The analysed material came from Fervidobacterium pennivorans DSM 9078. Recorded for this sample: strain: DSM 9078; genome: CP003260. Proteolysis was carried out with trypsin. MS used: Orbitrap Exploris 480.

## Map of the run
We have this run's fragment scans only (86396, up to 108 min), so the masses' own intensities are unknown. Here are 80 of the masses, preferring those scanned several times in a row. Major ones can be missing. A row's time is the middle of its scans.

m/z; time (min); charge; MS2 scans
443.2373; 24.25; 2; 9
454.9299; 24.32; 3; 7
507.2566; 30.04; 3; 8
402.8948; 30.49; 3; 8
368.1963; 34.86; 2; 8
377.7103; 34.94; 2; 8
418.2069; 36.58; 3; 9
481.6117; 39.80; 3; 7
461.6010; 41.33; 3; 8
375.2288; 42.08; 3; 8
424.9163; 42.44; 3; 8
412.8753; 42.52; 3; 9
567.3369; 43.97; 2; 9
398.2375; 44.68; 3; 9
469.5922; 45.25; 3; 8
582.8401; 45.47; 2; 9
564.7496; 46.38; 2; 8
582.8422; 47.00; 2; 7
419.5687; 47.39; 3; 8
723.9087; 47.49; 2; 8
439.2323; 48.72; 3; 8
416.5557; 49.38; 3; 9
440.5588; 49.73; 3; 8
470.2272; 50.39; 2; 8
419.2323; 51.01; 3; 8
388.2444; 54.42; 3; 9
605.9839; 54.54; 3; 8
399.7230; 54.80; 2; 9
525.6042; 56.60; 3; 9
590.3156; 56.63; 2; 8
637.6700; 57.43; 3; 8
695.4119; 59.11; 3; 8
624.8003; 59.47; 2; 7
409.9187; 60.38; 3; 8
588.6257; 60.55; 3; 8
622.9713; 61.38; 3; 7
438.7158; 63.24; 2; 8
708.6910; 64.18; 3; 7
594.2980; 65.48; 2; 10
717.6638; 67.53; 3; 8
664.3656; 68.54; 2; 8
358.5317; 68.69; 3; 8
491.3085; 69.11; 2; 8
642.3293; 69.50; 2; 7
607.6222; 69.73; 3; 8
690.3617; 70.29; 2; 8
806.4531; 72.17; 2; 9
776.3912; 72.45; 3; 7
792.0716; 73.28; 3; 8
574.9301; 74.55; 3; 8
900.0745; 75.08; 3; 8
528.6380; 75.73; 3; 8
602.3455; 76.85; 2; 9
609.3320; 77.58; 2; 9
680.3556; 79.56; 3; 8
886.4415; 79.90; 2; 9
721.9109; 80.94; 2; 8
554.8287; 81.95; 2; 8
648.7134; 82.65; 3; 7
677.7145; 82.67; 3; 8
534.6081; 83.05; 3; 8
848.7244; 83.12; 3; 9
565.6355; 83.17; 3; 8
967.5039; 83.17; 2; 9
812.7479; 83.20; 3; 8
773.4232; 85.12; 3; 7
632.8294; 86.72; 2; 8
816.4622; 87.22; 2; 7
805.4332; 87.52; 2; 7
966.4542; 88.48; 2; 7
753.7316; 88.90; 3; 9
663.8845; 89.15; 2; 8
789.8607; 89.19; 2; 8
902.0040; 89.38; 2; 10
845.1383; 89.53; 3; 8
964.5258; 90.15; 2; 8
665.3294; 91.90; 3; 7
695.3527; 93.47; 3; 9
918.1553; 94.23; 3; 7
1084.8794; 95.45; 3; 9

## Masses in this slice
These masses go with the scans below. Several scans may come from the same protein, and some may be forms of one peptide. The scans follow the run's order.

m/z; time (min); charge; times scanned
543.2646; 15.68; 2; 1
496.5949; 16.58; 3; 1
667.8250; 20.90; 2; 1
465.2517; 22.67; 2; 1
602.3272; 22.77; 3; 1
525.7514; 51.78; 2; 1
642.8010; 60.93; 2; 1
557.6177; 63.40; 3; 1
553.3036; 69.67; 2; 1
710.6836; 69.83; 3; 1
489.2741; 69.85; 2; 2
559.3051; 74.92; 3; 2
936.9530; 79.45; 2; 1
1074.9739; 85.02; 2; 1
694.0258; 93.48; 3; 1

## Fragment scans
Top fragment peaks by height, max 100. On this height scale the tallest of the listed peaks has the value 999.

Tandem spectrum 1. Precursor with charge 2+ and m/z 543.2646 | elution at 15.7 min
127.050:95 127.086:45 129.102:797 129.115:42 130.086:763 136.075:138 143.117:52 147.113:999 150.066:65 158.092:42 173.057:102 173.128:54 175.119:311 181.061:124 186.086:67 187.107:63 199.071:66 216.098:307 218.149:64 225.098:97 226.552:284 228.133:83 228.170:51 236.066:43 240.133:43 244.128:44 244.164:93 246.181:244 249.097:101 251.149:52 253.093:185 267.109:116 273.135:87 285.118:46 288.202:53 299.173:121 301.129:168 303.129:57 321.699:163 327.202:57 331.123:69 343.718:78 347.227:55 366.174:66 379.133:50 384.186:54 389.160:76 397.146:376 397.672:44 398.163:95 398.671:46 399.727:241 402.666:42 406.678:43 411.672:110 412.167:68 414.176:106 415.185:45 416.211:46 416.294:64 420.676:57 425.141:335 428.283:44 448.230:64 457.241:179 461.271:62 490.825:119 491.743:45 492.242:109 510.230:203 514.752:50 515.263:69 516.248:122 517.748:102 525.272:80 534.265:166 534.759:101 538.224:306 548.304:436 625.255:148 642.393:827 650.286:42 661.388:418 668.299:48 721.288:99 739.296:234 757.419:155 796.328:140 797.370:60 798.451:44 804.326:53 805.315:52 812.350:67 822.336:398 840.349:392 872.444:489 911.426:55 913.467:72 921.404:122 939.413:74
Call: GDDHLSNTVK [99%]
Protein: Glutamate--tRNA ligase (gltX, H9UAR2)
Assigned peaks:
147.113,y1+ +K
246.181,y2+ +V
347.227,y3+ +T
461.271,y4+ +N
548.304,y5+ +S
661.388,y6+ +L
798.451,y7+ +H
399.727,y7++
913.467,y8+ +D
457.241,y8++
514.752,y9++ +D
173.057,b2+ +GD
425.141,b4+ +DH
538.224,b5+ +L
625.255,b6+ +S
739.296,b7+ +N
840.349,b8+ +T
420.676,b8++
939.413,b9+ +V
129.102,y1-H2O+
130.086,y1-NH3+
228.170,y2-H2O+
448.230,y8-H2O++
721.288,b7-H2O+
822.336,b8-H2O+
411.672,b8-H2O++
412.167,b8-NH3++
921.404,b9-H2O+
397.146,a4+
510.230,a5+
812.350,a8+
911.426,a9+
534.265,precursor-H2O++
534.759,precursor-NH3++
216.098,internal NT
225.098,internal DH-CO
251.149,internal HL
253.093,internal DH
285.118,internal SNT-H2O
303.129,internal SNT
416.211,internal LSNT

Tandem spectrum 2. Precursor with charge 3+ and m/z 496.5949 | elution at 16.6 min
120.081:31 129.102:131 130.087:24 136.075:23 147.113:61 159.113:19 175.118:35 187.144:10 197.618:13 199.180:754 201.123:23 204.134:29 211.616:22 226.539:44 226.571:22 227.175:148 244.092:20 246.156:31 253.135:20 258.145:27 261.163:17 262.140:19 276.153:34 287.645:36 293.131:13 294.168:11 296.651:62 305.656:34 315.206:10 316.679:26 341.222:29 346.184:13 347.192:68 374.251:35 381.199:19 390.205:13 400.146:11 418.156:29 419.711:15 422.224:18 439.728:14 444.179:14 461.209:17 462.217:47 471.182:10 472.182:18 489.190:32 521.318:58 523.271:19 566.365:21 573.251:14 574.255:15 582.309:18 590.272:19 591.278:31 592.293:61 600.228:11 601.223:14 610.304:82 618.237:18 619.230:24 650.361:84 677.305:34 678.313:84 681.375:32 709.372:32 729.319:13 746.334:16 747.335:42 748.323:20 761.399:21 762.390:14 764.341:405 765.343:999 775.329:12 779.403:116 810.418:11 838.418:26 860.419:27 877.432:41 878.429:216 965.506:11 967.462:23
Call: RHGATSVEEFKAR [99%]
Protein: Glutamate--tRNA ligase (gltX, H9UAR2)
Assigned peaks:
175.118,y1+ +R
246.156,y2+ +A
374.251,y3+ +K
521.318,y4+ +F
261.163,y4++
650.361,y5+ +E
779.403,y6+ +E
390.205,y6++
965.506,y8+ +SV
294.168,b2+ +RH
422.224,b4+ +GA
211.616,b4++
523.271,b5+ +T
262.140,b5++
610.304,b6+ +S
305.656,b6++
709.372,b7+ +V
838.418,b8+ +E
419.711,b8++
967.462,b9+ +E
316.679,y5-H2O++
761.399,y6-H2O+
381.199,y6-H2O++
276.153,b2-H2O+
253.135,b5-H2O++
592.293,b6-H2O+
296.651,b6-H2O++
346.184,b7-H2O++
582.309,a6+
681.375,a7+
810.418,a8+
120.081,imm F

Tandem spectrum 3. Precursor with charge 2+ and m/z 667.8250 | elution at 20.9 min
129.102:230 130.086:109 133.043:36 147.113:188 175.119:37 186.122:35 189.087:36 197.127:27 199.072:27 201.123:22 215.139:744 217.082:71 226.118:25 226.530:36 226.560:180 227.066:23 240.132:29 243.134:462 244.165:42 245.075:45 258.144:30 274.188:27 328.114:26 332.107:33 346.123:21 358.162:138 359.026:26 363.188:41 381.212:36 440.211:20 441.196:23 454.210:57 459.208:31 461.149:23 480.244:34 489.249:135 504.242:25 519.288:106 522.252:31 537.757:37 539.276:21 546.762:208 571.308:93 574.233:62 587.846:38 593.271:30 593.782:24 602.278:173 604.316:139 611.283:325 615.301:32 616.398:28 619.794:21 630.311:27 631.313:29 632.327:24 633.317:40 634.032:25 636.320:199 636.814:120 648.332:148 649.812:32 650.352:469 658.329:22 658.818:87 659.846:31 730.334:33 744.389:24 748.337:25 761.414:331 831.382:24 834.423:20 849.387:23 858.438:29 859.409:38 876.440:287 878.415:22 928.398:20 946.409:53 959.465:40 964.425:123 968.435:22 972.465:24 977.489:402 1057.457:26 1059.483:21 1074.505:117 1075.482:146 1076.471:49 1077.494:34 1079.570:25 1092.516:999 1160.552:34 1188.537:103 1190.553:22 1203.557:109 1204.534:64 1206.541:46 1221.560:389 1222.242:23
Call: IEDTDLERSEK [99%]
Protein: Glutamate--tRNA ligase (gltX, H9UAR2)
Assigned peaks:
147.113,y1+ +K
363.188,y3+ +SE
519.288,y4+ +R
648.332,y5+ +E
761.414,y6+ +L
381.212,y6++
876.440,y7+ +D
977.489,y8+ +T
489.249,y8++
1092.516,y9+ +D
546.762,y9++
1221.560,y10+ +E
611.283,y10++
243.134,b2+ +IE
358.162,b3+ +D
459.208,b4+ +T
574.233,b5+ +D
972.465,b8+ +LER
1188.537,b10+ +SE
129.102,y1-H2O+
130.086,y1-NH3+
258.144,y2-H2O+
744.389,y6-NH3+
858.438,y7-H2O+
859.409,y7-NH3+
480.244,y8-H2O++
1074.505,y9-H2O+
1075.482,y9-NH3+
537.757,y9-H2O++
1203.557,y10-H2O+
1204.534,y10-NH3+
602.278,y10-H2O++
441.196,b4-H2O+
215.139,a2+
658.818,precursor-H2O++
189.087,internal DT-CO
199.072,internal DT-H2O
217.082,internal DT
227.066,internal ED-H2O
245.075,internal ED
328.114,internal EDT-H2O
332.107,internal DTD
346.123,internal EDT
461.149,internal EDTD

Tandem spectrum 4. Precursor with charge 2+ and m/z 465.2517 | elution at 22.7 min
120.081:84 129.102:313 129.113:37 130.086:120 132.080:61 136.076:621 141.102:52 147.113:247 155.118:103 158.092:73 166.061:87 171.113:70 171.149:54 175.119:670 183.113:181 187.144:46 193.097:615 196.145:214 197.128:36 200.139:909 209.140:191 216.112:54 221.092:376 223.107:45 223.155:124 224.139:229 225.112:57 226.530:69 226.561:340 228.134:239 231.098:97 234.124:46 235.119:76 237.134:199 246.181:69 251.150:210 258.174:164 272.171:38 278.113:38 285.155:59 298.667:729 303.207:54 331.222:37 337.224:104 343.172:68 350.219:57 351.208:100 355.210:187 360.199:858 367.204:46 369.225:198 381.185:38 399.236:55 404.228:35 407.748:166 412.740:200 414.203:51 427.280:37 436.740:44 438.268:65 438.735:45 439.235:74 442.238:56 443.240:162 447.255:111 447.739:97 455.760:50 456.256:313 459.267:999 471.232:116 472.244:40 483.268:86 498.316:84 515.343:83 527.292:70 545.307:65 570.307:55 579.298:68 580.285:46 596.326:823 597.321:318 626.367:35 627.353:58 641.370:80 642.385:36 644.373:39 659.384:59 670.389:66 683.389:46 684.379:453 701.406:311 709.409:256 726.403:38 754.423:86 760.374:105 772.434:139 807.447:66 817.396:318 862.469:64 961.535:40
Call: GYLHVGGAR [99%]
Protein: Glutamate--tRNA ligase (gltX, H9UAR2)
Assigned peaks:
175.119,y1+ +R
360.199,y4+ +GGA
459.267,y5+ +V
596.326,y6+ +H
298.667,y6++
709.409,y7+ +L
355.210,y7++
436.740,y8++ +Y
221.092,b2+ +GY
471.232,b4+ +LH
570.307,b5+ +V
158.092,y1-NH3+
343.172,y4-NH3+
442.238,y5-NH3+
579.298,y6-NH3+
193.097,a2+
443.240,a4+
209.140,internal HV-CO
223.155,internal LH-CO
237.134,internal HV
251.150,internal LH
285.155,internal VGGA
350.219,internal LHV
129.113,imm R
136.076,imm Y

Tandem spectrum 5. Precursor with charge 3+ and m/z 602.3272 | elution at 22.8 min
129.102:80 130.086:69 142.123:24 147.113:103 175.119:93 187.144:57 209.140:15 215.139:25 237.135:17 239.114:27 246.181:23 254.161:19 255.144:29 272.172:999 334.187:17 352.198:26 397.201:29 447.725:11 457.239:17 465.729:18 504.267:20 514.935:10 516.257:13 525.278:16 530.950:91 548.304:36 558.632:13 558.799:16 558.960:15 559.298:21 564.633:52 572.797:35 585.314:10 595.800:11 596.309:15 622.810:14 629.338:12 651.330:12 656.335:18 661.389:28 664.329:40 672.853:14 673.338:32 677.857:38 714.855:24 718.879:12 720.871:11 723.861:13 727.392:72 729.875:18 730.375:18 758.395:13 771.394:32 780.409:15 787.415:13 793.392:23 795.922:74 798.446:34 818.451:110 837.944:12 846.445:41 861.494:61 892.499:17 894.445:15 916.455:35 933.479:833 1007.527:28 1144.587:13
Against scan 1, the neutral mass is about 719.45 Da heavier. Shared peaks include scan 1's y1+, y2+, y5+, y6+, y7+ and y8++. Moved by the same mass: scan 1's b2+ to 892.499 (b8+ here), b4+ to 1144.587 (b10+ here).
Call: ITHVLRGDDHLSNTVK [99%]
Protein: Glutamate--tRNA ligase (gltX, H9UAR2)
Assigned peaks:
147.113,y1+ +K
246.181,y2+ +V
548.304,y5+ +SNT
661.389,y6+ +L
798.446,y7+ +H
457.239,y8++ +D
677.857,y12++
727.392,y13++ +V
795.922,y14++ +H
530.950,y14+++
846.445,y15++ +T
564.633,y15+++
215.139,b2+ +IT
352.198,b3+ +H
892.499,b8+
1007.527,b9+ +D
504.267,b9++
1144.587,b10+ +H
572.797,b10++
629.338,b11++ +L
672.853,b12++ +S
729.875,b13++ +N
129.102,y1-H2O+
130.086,y1-NH3+
718.879,y13-NH3++
787.415,y14-NH3++
334.187,b3-H2O+
720.871,b13-H2O++
771.394,b14-H2O++
187.144,a2+
730.375,b13++ isotope

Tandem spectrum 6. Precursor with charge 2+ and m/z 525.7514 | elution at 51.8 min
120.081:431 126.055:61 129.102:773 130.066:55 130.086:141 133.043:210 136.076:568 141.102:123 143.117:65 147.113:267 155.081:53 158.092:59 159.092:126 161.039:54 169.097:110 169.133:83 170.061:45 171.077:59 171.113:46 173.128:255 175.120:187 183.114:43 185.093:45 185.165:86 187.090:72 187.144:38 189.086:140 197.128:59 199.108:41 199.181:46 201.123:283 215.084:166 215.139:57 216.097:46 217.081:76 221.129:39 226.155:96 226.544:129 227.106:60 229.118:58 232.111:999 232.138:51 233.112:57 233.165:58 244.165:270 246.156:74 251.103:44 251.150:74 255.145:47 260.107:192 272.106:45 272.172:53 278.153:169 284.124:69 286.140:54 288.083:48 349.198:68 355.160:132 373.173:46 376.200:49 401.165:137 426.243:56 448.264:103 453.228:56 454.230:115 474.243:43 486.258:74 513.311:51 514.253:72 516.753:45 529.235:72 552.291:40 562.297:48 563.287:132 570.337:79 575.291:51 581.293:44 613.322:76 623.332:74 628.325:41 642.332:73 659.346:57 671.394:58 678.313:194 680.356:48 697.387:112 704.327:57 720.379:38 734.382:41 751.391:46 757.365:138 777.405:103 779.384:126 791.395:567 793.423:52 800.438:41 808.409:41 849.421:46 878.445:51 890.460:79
Call: C(cam)VIDDGLMK [99%]
Protein: Glutamate--tRNA ligase (gltX, H9UAR2)
Assigned peaks:
147.113,y1+ +K
278.153,y2+ +M
448.264,y4+ +GL
563.287,y5+ +D
678.313,y6+ +D
791.395,y7+ +I
890.460,y8+ +V
260.107,b2+ +C(cam)V
129.102,y1-H2O+
130.086,y1-NH3+
133.043,a1+
232.111,a2+
516.753,precursor-H2O++
286.140,internal DGL
288.083,internal DDG
401.165,internal IDDG

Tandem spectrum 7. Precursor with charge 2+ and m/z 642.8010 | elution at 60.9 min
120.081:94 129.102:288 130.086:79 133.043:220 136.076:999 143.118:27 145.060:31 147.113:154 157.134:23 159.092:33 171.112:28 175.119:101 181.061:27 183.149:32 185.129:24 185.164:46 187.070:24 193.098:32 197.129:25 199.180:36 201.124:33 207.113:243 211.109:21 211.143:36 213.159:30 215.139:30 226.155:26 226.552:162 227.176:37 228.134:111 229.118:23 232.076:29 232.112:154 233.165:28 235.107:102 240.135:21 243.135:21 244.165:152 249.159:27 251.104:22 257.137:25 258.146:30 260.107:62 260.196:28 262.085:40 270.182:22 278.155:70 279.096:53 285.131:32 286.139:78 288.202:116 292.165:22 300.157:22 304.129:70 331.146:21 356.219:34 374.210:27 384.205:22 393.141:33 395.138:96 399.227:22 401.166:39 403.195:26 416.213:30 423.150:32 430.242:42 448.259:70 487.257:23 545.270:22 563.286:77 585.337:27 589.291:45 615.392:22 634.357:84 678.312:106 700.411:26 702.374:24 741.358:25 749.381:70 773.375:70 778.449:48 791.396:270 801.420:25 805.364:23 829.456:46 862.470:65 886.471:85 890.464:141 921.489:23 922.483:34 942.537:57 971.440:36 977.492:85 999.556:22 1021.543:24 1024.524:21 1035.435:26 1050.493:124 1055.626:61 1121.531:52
Relative to scan 6, the neutral mass is about 234.10 Da heavier. The peaks in common include that scan's y1+, y2+, y4+, y5+, y6+, y7+ and y8+.
Call: YAC(cam)VIDDGLMK [99%]
Protein: Glutamate--tRNA ligase (gltX, H9UAR2)
Assigned peaks:
147.113,y1+ +K
278.155,y2+ +M
448.259,y4+ +GL
563.286,y5+ +D
678.312,y6+ +D
791.396,y7+ +I
890.464,y8+ +V
1050.493,y9+ +C(cam)
1121.531,y10+ +A
235.107,b2+ +YA
395.138,b3+ +C(cam)
129.102,y1-H2O+
130.086,y1-NH3+
374.210,y3-NH3+
545.270,y5-H2O+
331.146,y6-NH3++
207.113,a2+
143.118,internal GL-CO
171.112,internal GL
185.164,internal VI-CO
201.124,internal ID-CO
213.159,internal VI
229.118,internal ID
232.076,internal AC(cam)
232.112,internal C(cam)V-CO
260.107,internal C(cam)V
286.139,internal DGL
401.166,internal IDDG
133.043,imm C(cam)
136.076,imm Y

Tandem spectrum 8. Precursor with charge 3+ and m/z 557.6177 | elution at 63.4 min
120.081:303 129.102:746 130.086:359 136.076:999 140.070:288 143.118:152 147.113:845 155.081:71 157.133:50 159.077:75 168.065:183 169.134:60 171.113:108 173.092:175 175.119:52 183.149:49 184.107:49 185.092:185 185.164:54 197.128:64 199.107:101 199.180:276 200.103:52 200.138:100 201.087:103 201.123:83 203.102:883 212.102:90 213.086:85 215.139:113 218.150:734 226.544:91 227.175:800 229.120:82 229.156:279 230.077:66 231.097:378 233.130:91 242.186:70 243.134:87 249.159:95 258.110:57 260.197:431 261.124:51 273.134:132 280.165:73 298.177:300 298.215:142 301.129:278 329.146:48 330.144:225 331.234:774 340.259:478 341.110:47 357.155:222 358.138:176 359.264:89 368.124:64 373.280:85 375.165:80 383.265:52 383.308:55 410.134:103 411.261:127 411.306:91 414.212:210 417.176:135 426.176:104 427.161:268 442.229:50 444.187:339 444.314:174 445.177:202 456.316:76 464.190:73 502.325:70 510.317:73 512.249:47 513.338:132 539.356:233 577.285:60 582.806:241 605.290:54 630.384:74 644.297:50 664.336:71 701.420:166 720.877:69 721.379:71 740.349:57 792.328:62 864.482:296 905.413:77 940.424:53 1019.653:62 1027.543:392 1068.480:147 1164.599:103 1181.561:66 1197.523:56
Call: TELYHYYAQELIK [99%]
Protein: Glutamate--tRNA ligase (gltX, H9UAR2)
Assigned peaks:
147.113,y1+ +K
260.197,y2+ +I
373.280,y3+ +L
502.325,y4+ +E
630.384,y5+ +Q
701.420,y6+ +A
864.482,y7+ +Y
1027.543,y8+ +Y
1164.599,y9+ +H
582.806,y9++
664.336,y10++ +Y
720.877,y11++ +L
231.097,b2+ +TE
644.297,b5+ +LYH
129.102,y1-H2O+
130.086,y1-NH3+
242.186,y2-H2O+
213.086,b2-H2O+
203.102,a2+
329.146,internal AQE
414.212,internal LYH
442.229,internal AQEL
464.190,internal YHY
136.076,imm Y
721.379,y11++ isotope

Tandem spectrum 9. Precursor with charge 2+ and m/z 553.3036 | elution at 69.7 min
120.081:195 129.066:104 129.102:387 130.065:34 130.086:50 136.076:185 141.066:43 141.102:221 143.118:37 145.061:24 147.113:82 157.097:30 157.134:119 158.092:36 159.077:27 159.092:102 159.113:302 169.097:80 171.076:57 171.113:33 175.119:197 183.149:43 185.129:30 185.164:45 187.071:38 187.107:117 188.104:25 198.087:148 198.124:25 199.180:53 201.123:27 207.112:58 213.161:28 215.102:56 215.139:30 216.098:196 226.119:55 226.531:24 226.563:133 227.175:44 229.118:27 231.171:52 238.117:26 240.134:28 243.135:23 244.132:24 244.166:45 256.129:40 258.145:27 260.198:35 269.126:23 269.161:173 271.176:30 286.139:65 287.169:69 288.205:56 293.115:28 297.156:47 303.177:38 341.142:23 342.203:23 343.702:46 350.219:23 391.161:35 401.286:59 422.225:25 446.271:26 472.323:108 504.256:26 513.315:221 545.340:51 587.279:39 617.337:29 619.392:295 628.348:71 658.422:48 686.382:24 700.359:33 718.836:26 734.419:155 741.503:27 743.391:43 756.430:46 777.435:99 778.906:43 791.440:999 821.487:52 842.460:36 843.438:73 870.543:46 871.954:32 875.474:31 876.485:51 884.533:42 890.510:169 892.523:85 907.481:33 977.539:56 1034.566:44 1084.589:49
Call: AGSVGDFALLR [99%]
Protein: Glutamate--tRNA ligase (gltX, H9UAR2)
Assigned peaks:
175.119,y1+ +R
288.205,y2+ +L
401.286,y3+ +L
472.323,y4+ +A
619.392,y5+ +F
734.419,y6+ +D
791.440,y7+ +G
890.510,y8+ +V
977.539,y9+ +S
1034.566,y10+ +G
129.066,b2+ +AG
216.098,b3+ +S
158.092,y1-NH3+
271.176,y2-NH3+
198.087,b3-H2O+
297.156,b4-H2O+
188.104,a3+
391.161,internal GDFA
120.081,imm F

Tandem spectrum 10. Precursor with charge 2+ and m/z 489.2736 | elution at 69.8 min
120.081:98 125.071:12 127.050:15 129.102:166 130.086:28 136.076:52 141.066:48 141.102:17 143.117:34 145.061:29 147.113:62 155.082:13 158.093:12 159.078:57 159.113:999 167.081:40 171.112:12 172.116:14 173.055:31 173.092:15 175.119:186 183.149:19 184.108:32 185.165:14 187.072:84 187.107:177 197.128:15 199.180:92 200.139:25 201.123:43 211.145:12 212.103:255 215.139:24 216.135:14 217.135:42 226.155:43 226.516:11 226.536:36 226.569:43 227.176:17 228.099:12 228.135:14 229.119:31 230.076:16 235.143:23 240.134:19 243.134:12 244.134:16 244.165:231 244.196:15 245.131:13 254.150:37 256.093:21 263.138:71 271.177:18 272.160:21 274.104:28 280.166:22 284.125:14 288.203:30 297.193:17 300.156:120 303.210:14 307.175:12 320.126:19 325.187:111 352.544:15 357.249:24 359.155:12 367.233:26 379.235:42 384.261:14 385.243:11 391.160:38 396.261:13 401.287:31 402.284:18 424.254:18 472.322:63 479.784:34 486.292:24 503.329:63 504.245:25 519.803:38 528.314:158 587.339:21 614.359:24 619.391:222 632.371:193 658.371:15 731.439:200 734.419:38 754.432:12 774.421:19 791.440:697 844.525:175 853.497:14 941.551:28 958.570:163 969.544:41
Against scan 9, this peptide measures about 128.06 Da lighter. Recurring here: that scan's y1+, y2+, y3+, y4+, y5+, y6+ and y7+.
Call: SVGDFALLR [99%]
Protein: Glutamate--tRNA ligase (gltX, H9UAR2)
Assigned peaks:
175.119,y1+ +R
288.203,y2+ +L
401.287,y3+ +L
472.322,y4+ +A
619.391,y5+ +F
734.419,y6+ +D
791.440,y7+ +G
187.107,b2+ +SV
359.155,b4+ +GD
158.093,y1-NH3+
271.177,y2-NH3+
384.261,y3-NH3+
774.421,y7-NH3+
159.113,a2+
216.135,a3+
145.061,internal GD-CO
173.055,internal GD
199.180,internal LL-CO
227.176,internal LL
320.126,internal GDF
391.160,internal GDFA
120.081,imm F

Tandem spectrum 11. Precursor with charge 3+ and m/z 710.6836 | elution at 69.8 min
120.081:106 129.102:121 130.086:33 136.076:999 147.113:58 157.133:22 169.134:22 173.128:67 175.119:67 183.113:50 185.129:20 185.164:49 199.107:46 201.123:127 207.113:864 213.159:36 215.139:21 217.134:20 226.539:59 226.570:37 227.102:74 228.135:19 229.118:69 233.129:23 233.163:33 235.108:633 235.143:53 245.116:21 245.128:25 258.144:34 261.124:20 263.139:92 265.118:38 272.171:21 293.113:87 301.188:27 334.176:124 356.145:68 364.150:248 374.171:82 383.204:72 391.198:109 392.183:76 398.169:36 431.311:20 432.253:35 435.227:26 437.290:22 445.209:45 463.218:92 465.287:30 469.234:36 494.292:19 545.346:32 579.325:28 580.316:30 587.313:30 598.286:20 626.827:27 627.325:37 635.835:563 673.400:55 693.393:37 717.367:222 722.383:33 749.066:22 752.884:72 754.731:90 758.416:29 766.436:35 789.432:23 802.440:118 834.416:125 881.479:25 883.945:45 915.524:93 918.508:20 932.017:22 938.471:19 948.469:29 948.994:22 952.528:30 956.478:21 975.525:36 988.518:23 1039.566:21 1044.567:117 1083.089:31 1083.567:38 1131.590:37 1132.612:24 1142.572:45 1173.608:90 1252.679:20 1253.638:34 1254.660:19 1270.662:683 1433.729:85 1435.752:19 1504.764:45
Call: AYEVYAYPEEIEQLREK [99%]
Protein: Glutamate--tRNA ligase (gltX, H9UAR2)
Assigned peaks:
147.113,y1+ +K
432.253,y3+ +RE
673.400,y5+ +QL
802.440,y6+ +E
915.524,y7+ +I
1044.567,y8+ +E
1173.608,y9+ +E
587.313,y9++
1270.662,y10+ +P
635.835,y10++
1433.729,y11+ +Y
717.367,y11++
1504.764,y12+ +A
752.884,y12++
834.416,y13++ +Y
883.945,y14++ +V
948.469,y15++ +E
235.108,b2+ +AY
364.150,b3+ +E
463.218,b4+ +V
129.102,y1-H2O+
130.086,y1-NH3+
258.144,y2-H2O+
1253.638,y10-NH3+
626.827,y10-H2O++
627.325,y10-NH3++
445.209,b4-H2O+
207.113,a2+
199.107,internal PE-CO
201.123,internal EV-CO
227.102,internal PE
229.118,internal EV
233.129,internal YP-CO
235.143,internal VY-CO
261.124,internal YP
263.139,internal VY
265.118,internal YE-CO
293.113,internal YE
334.176,internal VYA
356.145,internal PEE
374.171,internal YEV-H2O
392.183,internal YEV
398.169,internal YAY
136.076,imm Y

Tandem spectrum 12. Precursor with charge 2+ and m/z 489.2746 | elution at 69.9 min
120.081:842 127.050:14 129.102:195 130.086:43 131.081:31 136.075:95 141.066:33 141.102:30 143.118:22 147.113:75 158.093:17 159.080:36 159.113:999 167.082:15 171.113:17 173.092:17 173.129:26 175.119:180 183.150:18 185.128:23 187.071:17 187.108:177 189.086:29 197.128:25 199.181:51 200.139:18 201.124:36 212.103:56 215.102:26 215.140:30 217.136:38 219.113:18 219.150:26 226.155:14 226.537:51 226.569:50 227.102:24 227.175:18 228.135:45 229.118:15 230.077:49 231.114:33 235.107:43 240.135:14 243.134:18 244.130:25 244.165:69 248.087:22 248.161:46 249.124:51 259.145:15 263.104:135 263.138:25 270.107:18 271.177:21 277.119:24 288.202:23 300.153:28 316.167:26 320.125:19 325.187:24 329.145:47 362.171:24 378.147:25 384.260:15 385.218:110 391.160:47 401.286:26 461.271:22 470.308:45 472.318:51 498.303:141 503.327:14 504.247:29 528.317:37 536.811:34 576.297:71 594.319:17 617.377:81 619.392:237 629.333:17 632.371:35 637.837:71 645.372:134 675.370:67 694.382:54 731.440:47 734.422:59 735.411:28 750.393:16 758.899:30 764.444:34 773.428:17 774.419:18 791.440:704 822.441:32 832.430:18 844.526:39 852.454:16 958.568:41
The same precursor as scan 10 and at about the same time. Shared peaks include that scan's b2+, y1+, y2+, y3+, y4+, y5+, y6+ and y7+.
Call: SVGDFALLR [99%]
Protein: Glutamate--tRNA ligase (gltX, H9UAR2)
Assigned peaks:
175.119,y1+ +R
288.202,y2+ +L
401.286,y3+ +L
472.318,y4+ +A
619.392,y5+ +F
734.422,y6+ +D
791.440,y7+ +G
187.108,b2+ +SV
244.130,b3+ +G
158.093,y1-NH3+
271.177,y2-NH3+
384.260,y3-NH3+
773.428,y7-H2O+
774.419,y7-NH3+
159.113,a2+
185.128,internal AL
199.181,internal LL-CO
219.113,internal FA
227.175,internal LL
235.107,internal DF-CO
263.104,internal DF
320.125,internal GDF
391.160,internal GDFA
120.081,imm F

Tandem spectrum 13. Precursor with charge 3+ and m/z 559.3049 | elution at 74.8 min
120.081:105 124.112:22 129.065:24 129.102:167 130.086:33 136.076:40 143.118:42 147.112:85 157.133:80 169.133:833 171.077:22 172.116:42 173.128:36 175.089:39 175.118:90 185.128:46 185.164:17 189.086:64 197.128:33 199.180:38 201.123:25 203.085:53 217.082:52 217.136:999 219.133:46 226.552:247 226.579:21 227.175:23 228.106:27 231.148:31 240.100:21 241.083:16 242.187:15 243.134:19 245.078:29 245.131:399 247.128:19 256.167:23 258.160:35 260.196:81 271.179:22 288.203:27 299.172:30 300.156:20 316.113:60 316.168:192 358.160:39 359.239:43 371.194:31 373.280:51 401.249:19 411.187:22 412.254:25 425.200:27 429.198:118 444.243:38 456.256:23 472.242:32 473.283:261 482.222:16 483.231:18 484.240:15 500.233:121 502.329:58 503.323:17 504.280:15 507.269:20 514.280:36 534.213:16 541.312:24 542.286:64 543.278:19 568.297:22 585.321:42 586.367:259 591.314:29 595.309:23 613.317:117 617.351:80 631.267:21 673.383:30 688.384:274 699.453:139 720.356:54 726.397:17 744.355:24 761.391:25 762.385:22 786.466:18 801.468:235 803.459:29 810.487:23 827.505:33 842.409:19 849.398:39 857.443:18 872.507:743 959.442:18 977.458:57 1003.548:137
Call: SEKVFEEQLINALR [99%]
Protein: Glutamate--tRNA ligase (gltX, H9UAR2)
Assigned peaks:
175.118,y1+ +R
288.203,y2+ +L
359.239,y3+ +A
473.283,y4+ +N
586.367,y5+ +I
699.453,y6+ +L
827.505,y7+ +Q
217.082,b2+ +SE
444.243,b4+ +KV
591.314,b5+ +F
720.356,b6+ +E
849.398,b7+ +E
425.200,b7++
977.458,b8+ +Q
271.179,y2-NH3+
456.256,y4-NH3+
810.487,y7-NH3+
959.442,b8-H2O+
189.086,a2+
120.081,imm F
Looks chimeric with: LMALADEIIK (2+, m/z 558.82): y1+ 147.112, b2+ 245.131, y2+ 260.196, b3+ 316.168, y3+ 373.280, y5+ 617.351, y6+ 688.384, b7+ 744.355, y7+ 801.468, b8+ 857.443, y8+ 872.507, y9+ 1003.548

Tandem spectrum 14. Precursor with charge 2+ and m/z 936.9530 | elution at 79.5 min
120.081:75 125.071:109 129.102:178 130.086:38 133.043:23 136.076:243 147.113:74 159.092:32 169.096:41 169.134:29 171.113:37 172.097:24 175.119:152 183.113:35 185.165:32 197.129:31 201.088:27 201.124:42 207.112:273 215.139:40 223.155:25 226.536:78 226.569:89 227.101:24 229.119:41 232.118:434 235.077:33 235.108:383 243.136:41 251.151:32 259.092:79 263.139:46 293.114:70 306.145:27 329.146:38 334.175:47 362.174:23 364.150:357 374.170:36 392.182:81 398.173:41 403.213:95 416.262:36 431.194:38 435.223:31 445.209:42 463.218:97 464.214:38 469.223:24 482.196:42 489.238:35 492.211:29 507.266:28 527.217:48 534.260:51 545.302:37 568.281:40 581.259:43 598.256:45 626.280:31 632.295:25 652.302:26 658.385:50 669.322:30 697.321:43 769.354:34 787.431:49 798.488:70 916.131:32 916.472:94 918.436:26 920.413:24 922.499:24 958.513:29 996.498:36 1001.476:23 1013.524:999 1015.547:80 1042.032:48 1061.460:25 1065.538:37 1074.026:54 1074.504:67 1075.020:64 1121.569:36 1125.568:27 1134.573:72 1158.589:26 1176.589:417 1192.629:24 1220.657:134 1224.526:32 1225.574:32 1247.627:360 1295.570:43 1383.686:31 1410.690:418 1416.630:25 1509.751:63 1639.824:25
Against scan 11, this peptide measures about 257.14 Da lighter. The peaks in common include scan 11's b2+, b3+ and b4+. Moved by the same mass: scan 11's y3+ to 175.119 (y1+ here), y5+ to 416.262 (y3+ here), y6+ to 545.302 (y4+ here), y7+ to 658.385 (y5+ here), y8+ to 787.431 (y6+ here).
Call: AYEVYAYPEEIEQLR [99%]
Protein: Glutamate--tRNA ligase (gltX, H9UAR2)
Assigned peaks:
175.119,y1+ +R
416.262,y3+ +QL
545.302,y4+ +E
658.385,y5+ +I
787.431,y6+ +E
916.472,y7+ +E
1013.524,y8+ +P
507.266,y8++
1176.589,y9+ +Y
1247.627,y10+ +A
1410.690,y11+ +Y
1509.751,y12+ +V
235.108,b2+ +AY
364.150,b3+ +E
463.218,b4+ +V
626.280,b5+ +Y
697.321,b6+ +A
996.498,y8-NH3+
445.209,b4-H2O+
207.112,a2+
435.223,a4+
669.322,a6+
201.124,internal EV-CO
215.139,internal EI-CO
227.101,internal PE
229.119,internal EV
243.136,internal EI
259.092,internal EE
263.139,internal VY
293.114,internal YE
334.175,internal VYA
374.170,internal YEV-H2O
392.182,internal YEV
398.173,internal YAY
136.076,imm Y

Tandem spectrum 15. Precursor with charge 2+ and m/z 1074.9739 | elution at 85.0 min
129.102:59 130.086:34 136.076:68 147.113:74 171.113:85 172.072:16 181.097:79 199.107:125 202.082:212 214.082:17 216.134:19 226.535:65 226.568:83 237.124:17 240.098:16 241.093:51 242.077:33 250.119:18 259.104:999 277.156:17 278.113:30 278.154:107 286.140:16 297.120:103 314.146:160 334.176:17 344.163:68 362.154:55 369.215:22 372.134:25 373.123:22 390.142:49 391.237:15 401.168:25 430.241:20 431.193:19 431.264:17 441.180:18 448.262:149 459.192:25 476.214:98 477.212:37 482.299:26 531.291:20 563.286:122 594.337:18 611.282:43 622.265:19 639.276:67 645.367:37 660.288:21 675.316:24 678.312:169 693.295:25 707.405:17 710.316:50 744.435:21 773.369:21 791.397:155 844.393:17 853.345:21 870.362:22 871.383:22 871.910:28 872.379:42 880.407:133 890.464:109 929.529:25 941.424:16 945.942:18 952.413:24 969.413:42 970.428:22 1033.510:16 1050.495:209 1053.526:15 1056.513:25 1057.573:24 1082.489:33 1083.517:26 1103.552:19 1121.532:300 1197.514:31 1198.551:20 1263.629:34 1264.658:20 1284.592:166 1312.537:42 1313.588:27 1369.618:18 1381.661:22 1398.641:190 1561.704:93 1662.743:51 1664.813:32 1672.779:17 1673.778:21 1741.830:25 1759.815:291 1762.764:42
Against scan 7, this peptide measures about 864.35 Da heavier. The peaks in common include scan 7's y2+, y4+, y5+, y6+, y7+, y8+, y9+ and y10+.
Call: SNGMPTYNYAC(cam)VIDDGLMK [99%]
Protein: Glutamate--tRNA ligase (gltX, H9UAR2)
Assigned peaks:
147.113,y1+ +K
278.154,y2+ +M
391.237,y3+ +L
448.262,y4+ +G
563.286,y5+ +D
678.312,y6+ +D
791.397,y7+ +I
890.464,y8+ +V
1050.495,y9+ +C(cam)
1121.532,y10+ +A
1284.592,y11+ +Y
1398.641,y12+ +N
1561.704,y13+ +Y
1662.743,y14+ +T
1759.815,y15+ +P
880.407,y15++
202.082,b2+ +SN
259.104,b3+ +G
390.142,b4+ +M
129.102,y1-H2O+
130.086,y1-NH3+
241.093,b3-H2O+
242.077,b3-NH3+
372.134,b4-H2O+
171.113,internal GL
172.072,internal NG
181.097,internal PT-H2O
199.107,internal PT
250.119,internal YN-CO
278.113,internal YN
286.140,internal DGL
401.168,internal IDDG
441.180,internal YNY
476.214,internal PTYN
639.276,internal PTYNY
710.316,internal PTYNYA
136.076,imm Y

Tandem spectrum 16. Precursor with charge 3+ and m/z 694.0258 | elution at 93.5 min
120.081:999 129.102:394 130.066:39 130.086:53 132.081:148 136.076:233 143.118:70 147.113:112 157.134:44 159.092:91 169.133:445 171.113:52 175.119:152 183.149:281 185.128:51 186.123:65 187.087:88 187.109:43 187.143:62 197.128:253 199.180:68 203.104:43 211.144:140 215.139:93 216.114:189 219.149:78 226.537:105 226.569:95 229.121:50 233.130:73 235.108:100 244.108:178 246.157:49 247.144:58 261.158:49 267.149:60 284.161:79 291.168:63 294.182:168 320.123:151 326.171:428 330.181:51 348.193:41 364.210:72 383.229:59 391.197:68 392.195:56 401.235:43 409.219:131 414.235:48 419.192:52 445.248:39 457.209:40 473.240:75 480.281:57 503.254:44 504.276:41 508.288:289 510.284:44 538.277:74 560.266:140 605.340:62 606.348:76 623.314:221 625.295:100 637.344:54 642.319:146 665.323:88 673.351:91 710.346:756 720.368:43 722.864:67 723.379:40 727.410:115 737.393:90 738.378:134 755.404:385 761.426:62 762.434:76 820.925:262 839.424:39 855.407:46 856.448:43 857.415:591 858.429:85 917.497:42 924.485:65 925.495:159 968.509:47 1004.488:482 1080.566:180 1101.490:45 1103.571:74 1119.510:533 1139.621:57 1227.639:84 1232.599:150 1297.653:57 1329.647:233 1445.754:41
Call: GWPVPVFGHVSMILGPDGSK [95%]
Protein: Glutamate--tRNA ligase (gltX, H9UAR2)
Assigned peaks:
147.113,y1+ +K
291.168,y3+ +GS
560.266,y6+ +GPD
673.351,y7+ +L
1103.571,y11+
1297.653,y13+ +GH
722.864,y14++ +F
820.925,y16++ +PV
244.108,b2+ +GW
129.102,y1-H2O+
130.086,y1-NH3+
216.114,a2+
120.081,imm F
159.092,imm W

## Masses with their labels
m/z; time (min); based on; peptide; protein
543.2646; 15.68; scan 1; GDDHLSNTVK; gltX
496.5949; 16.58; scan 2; RHGATSVEEFKAR; gltX
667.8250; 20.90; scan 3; IEDTDLERSEK; gltX
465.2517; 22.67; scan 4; GYLHVGGAR; gltX
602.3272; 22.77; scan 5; ITHVLRGDDHLSNTVK; gltX
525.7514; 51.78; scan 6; C(cam)VIDDGLMK; gltX
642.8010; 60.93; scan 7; YAC(cam)VIDDGLMK; gltX
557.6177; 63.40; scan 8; TELYHYYAQELIK; gltX
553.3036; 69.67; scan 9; AGSVGDFALLR; gltX
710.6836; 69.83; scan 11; AYEVYAYPEEIEQLREK; gltX
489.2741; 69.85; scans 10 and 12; SVGDFALLR; gltX
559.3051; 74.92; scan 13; SEKVFEEQLINALR; gltX
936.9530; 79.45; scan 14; AYEVYAYPEEIEQLR; gltX
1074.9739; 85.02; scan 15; SNGMPTYNYAC(cam)VIDDGLMK; gltX
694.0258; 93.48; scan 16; GWPVPVFGHVSMILGPDGSK; gltX

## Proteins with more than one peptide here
- Scans 1, 2, 3, 4, 5, 6, 7, 8, 9, 10, 11, 12, 13, 14, 15 and 16: 15 peptides of Glutamate--tRNA ligase (gltX, H9UAR2). These scans cover residues 17-25, 45-66, 91-103, 107-123, 182-227, 236-255 and 259-271 of its 472 residues.